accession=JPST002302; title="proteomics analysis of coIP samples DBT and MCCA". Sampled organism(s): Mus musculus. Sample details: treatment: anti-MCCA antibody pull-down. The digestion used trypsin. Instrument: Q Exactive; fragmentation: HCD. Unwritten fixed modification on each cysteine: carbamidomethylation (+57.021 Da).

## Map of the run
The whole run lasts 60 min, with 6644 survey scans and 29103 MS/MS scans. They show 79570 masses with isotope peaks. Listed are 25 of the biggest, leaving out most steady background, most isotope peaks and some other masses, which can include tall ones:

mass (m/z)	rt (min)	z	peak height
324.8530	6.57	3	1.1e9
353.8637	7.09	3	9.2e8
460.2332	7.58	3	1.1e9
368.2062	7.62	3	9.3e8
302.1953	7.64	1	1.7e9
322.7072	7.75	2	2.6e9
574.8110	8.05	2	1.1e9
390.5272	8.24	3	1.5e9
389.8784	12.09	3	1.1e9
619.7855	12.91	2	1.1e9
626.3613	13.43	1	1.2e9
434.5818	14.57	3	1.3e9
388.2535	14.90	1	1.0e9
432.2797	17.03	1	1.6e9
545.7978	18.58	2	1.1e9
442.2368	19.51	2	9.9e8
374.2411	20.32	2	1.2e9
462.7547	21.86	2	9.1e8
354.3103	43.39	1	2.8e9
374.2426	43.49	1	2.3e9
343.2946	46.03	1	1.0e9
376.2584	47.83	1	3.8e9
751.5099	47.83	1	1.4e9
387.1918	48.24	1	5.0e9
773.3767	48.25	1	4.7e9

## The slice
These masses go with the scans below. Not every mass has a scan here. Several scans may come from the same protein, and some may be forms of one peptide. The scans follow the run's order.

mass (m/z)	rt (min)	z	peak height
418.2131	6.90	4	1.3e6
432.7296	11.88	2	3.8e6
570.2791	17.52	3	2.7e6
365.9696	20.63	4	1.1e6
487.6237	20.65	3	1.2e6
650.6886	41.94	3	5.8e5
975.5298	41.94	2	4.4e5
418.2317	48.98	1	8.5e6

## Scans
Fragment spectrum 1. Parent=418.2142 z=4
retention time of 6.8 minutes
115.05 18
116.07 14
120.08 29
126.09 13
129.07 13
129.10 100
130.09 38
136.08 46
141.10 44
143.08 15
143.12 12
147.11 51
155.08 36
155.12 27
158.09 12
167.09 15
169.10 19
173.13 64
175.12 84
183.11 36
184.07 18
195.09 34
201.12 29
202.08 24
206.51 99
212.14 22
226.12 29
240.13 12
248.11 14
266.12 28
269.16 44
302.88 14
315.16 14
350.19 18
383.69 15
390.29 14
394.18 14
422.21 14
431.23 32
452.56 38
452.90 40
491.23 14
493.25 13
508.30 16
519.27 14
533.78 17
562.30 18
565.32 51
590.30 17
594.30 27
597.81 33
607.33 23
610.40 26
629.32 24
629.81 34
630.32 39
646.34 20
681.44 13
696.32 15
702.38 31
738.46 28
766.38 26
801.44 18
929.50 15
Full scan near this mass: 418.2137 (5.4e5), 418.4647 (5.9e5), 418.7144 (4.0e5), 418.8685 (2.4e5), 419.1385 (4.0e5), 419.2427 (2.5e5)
Top candidate: GGSLPAGHQVHGHM(+15.99)LR
Assignment confidence: 0.99
From: Basement membrane-specific heparan sulfate proteoglycan core protein (Hspg2, Q05793)
Identified fragments: 175.12: y1+, 565.32: y5-CH4SO+, 452.90: y12+++ iso1, 630.32: y11++ iso1, 452.56: y12+++, 629.81: y11++, 597.81: y11-CH4SO++, 702.38: y6-CH4SO+, 594.30: y10++, 766.38: y6+, 629.32: y5+, 202.08: b3+, 115.05: b2+, 184.07: b3-H2O+, 562.30: y10-CH4SO++, 801.44: y7-CH4SO+, 508.30: y4-CH4SO+, 929.50: y8-CH4SO+, 383.69: y6++, 519.27: y14+++, 315.16: b4+, 158.09: y1-NH3+

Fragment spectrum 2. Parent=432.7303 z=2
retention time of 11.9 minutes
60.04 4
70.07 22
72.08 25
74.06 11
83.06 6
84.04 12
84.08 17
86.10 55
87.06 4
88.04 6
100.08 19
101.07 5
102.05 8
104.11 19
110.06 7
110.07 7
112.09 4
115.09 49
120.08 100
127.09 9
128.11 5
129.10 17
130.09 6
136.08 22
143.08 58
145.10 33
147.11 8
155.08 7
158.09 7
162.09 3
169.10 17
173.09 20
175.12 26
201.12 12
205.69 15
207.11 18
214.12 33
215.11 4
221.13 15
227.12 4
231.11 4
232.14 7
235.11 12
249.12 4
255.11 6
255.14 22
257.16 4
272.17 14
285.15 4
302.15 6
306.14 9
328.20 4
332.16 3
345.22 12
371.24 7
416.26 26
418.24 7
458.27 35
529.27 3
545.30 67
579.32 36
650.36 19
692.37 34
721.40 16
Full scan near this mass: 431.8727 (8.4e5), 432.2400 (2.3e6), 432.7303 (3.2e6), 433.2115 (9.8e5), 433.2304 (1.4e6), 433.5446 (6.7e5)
Top candidate: ATFSSVPR
Assignment confidence: 0.99
From: Basement membrane-specific heparan sulfate proteoglycan core protein (Hspg2, Q05793)
Identified fragments: 120.08: imm(F), 545.30: y5+, 458.27: y4+, 692.37: y6+, 145.10: a2+, 175.12: y1+, 72.08: imm(V), 70.07: imm(P), 255.14: y2-NH3+, 173.09: b2+, 207.11: FS-CO internal, 221.13: y4-NH3++, 272.17: y2+, 235.11: FS internal, 74.06: imm(T), 158.09: y1-NH3+, 371.24: y3+, 155.08: b2-H2O+, 302.15: b3-H2O+, 60.04: imm(S), 231.11: TF-H2O internal, 112.09: imm(R-NH3), 249.12: TF internal
Probably co-isolated: AAAAYALGR, 2+, precursor 432.24. Ions: 143.08: b2+, 214.12: b3+, 232.14: y2+, 285.15: b4+, 345.22: y3+, 416.26: y4+, 579.32: y5+, 650.36: y6+, 721.40: y7+

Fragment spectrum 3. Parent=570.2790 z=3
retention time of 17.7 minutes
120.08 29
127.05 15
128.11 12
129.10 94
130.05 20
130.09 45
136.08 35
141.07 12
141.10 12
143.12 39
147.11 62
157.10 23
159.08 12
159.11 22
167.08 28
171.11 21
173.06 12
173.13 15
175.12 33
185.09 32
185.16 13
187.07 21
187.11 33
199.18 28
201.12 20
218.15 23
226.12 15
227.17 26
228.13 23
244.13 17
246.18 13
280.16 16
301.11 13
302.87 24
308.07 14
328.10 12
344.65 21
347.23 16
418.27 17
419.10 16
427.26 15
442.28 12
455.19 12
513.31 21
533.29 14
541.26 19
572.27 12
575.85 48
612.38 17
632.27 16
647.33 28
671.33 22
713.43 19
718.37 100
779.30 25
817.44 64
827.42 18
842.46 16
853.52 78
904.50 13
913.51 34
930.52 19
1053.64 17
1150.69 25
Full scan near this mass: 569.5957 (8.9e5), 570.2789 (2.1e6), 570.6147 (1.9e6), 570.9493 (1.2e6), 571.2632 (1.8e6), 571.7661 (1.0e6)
Top candidate: VSGVECM(+15.99)IVANDATVK
Assignment confidence: 0.99
From: Methylcrotonoyl-CoA carboxylase beta chain, mitochondrial (Mccc2, Q3ULD5)
Identified fragments: 718.37: y7+, 129.10: y1-H2O+, 817.44: y8+, 147.11: y1+, 130.09: y1-NH3+, 187.11: b2+, 647.33: y6+, 779.30: b7+, 159.11: a2+, 201.12: y4-NH3++, 930.52: y9+, 418.27: y4+, 244.13: b3+, 347.23: y3+, 632.27: b6+, 226.12: b3-H2O+, 533.29: y5+, 301.11: AND internal, 246.18: y2+

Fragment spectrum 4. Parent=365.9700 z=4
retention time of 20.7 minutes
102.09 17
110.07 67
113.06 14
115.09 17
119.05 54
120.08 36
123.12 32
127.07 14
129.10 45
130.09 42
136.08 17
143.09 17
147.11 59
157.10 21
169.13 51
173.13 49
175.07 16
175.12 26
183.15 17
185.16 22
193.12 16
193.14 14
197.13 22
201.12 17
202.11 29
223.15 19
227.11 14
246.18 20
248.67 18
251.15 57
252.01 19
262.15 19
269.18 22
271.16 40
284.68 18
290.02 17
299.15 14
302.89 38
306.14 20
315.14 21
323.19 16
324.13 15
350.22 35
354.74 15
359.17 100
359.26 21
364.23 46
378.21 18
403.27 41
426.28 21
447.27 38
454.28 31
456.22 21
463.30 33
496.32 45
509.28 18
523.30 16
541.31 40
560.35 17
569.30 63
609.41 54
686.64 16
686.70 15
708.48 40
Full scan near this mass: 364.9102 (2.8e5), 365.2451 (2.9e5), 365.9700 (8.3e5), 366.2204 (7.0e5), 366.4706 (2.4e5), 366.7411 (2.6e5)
Top candidate: DSRPLSPVLHLVK
Assignment confidence: 0.99
From: SEC24 homolog B, COPII coat complex component (Sec24b, Q80ZX0)
Identified fragments: 359.17: b3+, 110.07: imm(H), 569.30: b5+, 147.11: y1+, 609.41: y5+, 364.23: LHL internal, 129.10: y1-H2O+, 496.32: y4+, 130.09: y1-NH3+, 403.27: y7++, 541.31: a5+, 708.48: y6+, 447.27: PVLH internal, 350.22: VLH internal, 463.30: VLHL internal, 454.28: SRPL internal, 269.18: y7+++, 456.22: b4+, 359.26: y3+, 246.18: y2+, 248.67: y4++, 560.35: PVLHL internal, 175.07: a2+, 354.74: y6++

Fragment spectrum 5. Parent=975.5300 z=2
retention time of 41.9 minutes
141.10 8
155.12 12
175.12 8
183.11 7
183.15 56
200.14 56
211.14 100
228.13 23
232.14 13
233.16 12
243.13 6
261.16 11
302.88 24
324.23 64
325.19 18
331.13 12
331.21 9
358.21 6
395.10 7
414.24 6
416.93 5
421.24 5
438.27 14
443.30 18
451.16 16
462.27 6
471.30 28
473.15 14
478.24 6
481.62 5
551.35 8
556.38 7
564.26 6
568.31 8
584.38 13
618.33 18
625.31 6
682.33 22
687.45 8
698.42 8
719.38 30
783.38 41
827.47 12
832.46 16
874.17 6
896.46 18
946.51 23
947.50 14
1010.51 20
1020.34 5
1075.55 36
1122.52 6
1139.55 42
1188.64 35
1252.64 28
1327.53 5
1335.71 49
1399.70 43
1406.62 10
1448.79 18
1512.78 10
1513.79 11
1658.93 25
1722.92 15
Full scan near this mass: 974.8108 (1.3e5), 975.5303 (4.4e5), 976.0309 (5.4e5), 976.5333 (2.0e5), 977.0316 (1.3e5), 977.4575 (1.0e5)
Top candidate: NIPLLFLQ(+0.98)NITGFM(+15.99)VGR
Assignment confidence: 0.98
From: Methylcrotonoyl-CoA carboxylase beta chain, mitochondrial (Mccc2, Q3ULD5)
Identified fragments: 324.23: IPL internal, 200.14: a2+, 1335.71: y12-CH4SO+, 1399.70: y12+, 1139.55: y10+, 783.38: y7+, 1075.55: y10-CH4SO+, 1188.64: y11-CH4SO+, 719.38: y7-CH4SO+, 471.30: PLLF internal, 1252.64: y11+, 1658.93: y15-CH4SO+, 946.51: y9-CH4SO+, 228.13: b2+, 682.33: y6+, 1010.51: y9+, 618.33: y6-CH4SO+, 1448.79: y13-CH4SO+, 896.46: y8+, 325.19: b3+, 832.46: y8-CH4SO+, 1722.92: y15+, 438.27: b4+, 584.38: PLLFL internal, 232.14: y2+, 1513.79: y13+ iso1, 1512.78: y13+, 331.21: y3+, 175.12: y1+, 551.35: b5+, 698.42: b6+, 414.24: y4-CH4SO+, 625.31: y5+, 1122.52: y10-NH3+, 478.24: y4+, 421.24: b4-NH3+

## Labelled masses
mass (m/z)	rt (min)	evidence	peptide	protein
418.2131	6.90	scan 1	GGSLPAGHQVHGHM(+15.99)LR	Hspg2
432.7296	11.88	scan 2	ATFSSVPR	Hspg2
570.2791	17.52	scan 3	VSGVECM(+15.99)IVANDATVK	Mccc2
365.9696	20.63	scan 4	DSRPLSPVLHLVK	Sec24b
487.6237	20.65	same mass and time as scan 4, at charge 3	DSRPLSPVLHLVK	Sec24b
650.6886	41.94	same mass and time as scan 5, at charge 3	NIPLLFLQ(+0.98)NITGFM(+15.99)VGR	Mccc2
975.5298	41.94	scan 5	NIPLLFLQ(+0.98)NITGFM(+15.99)VGR	Mccc2
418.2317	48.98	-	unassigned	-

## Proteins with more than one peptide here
- Scans 1 and 2: 2 peptides of Basement membrane-specific heparan sulfate proteoglycan core protein (Hspg2, Q05793). These scans cover residues 1495-1502 and 2186-2201 of its 3707 residues.
- Scans 3 and 5: 2 peptides of Methylcrotonoyl-CoA carboxylase beta chain, mitochondrial (Mccc2, Q3ULD5). These scans cover residues 126-141 and 395-411 of its 563 residues.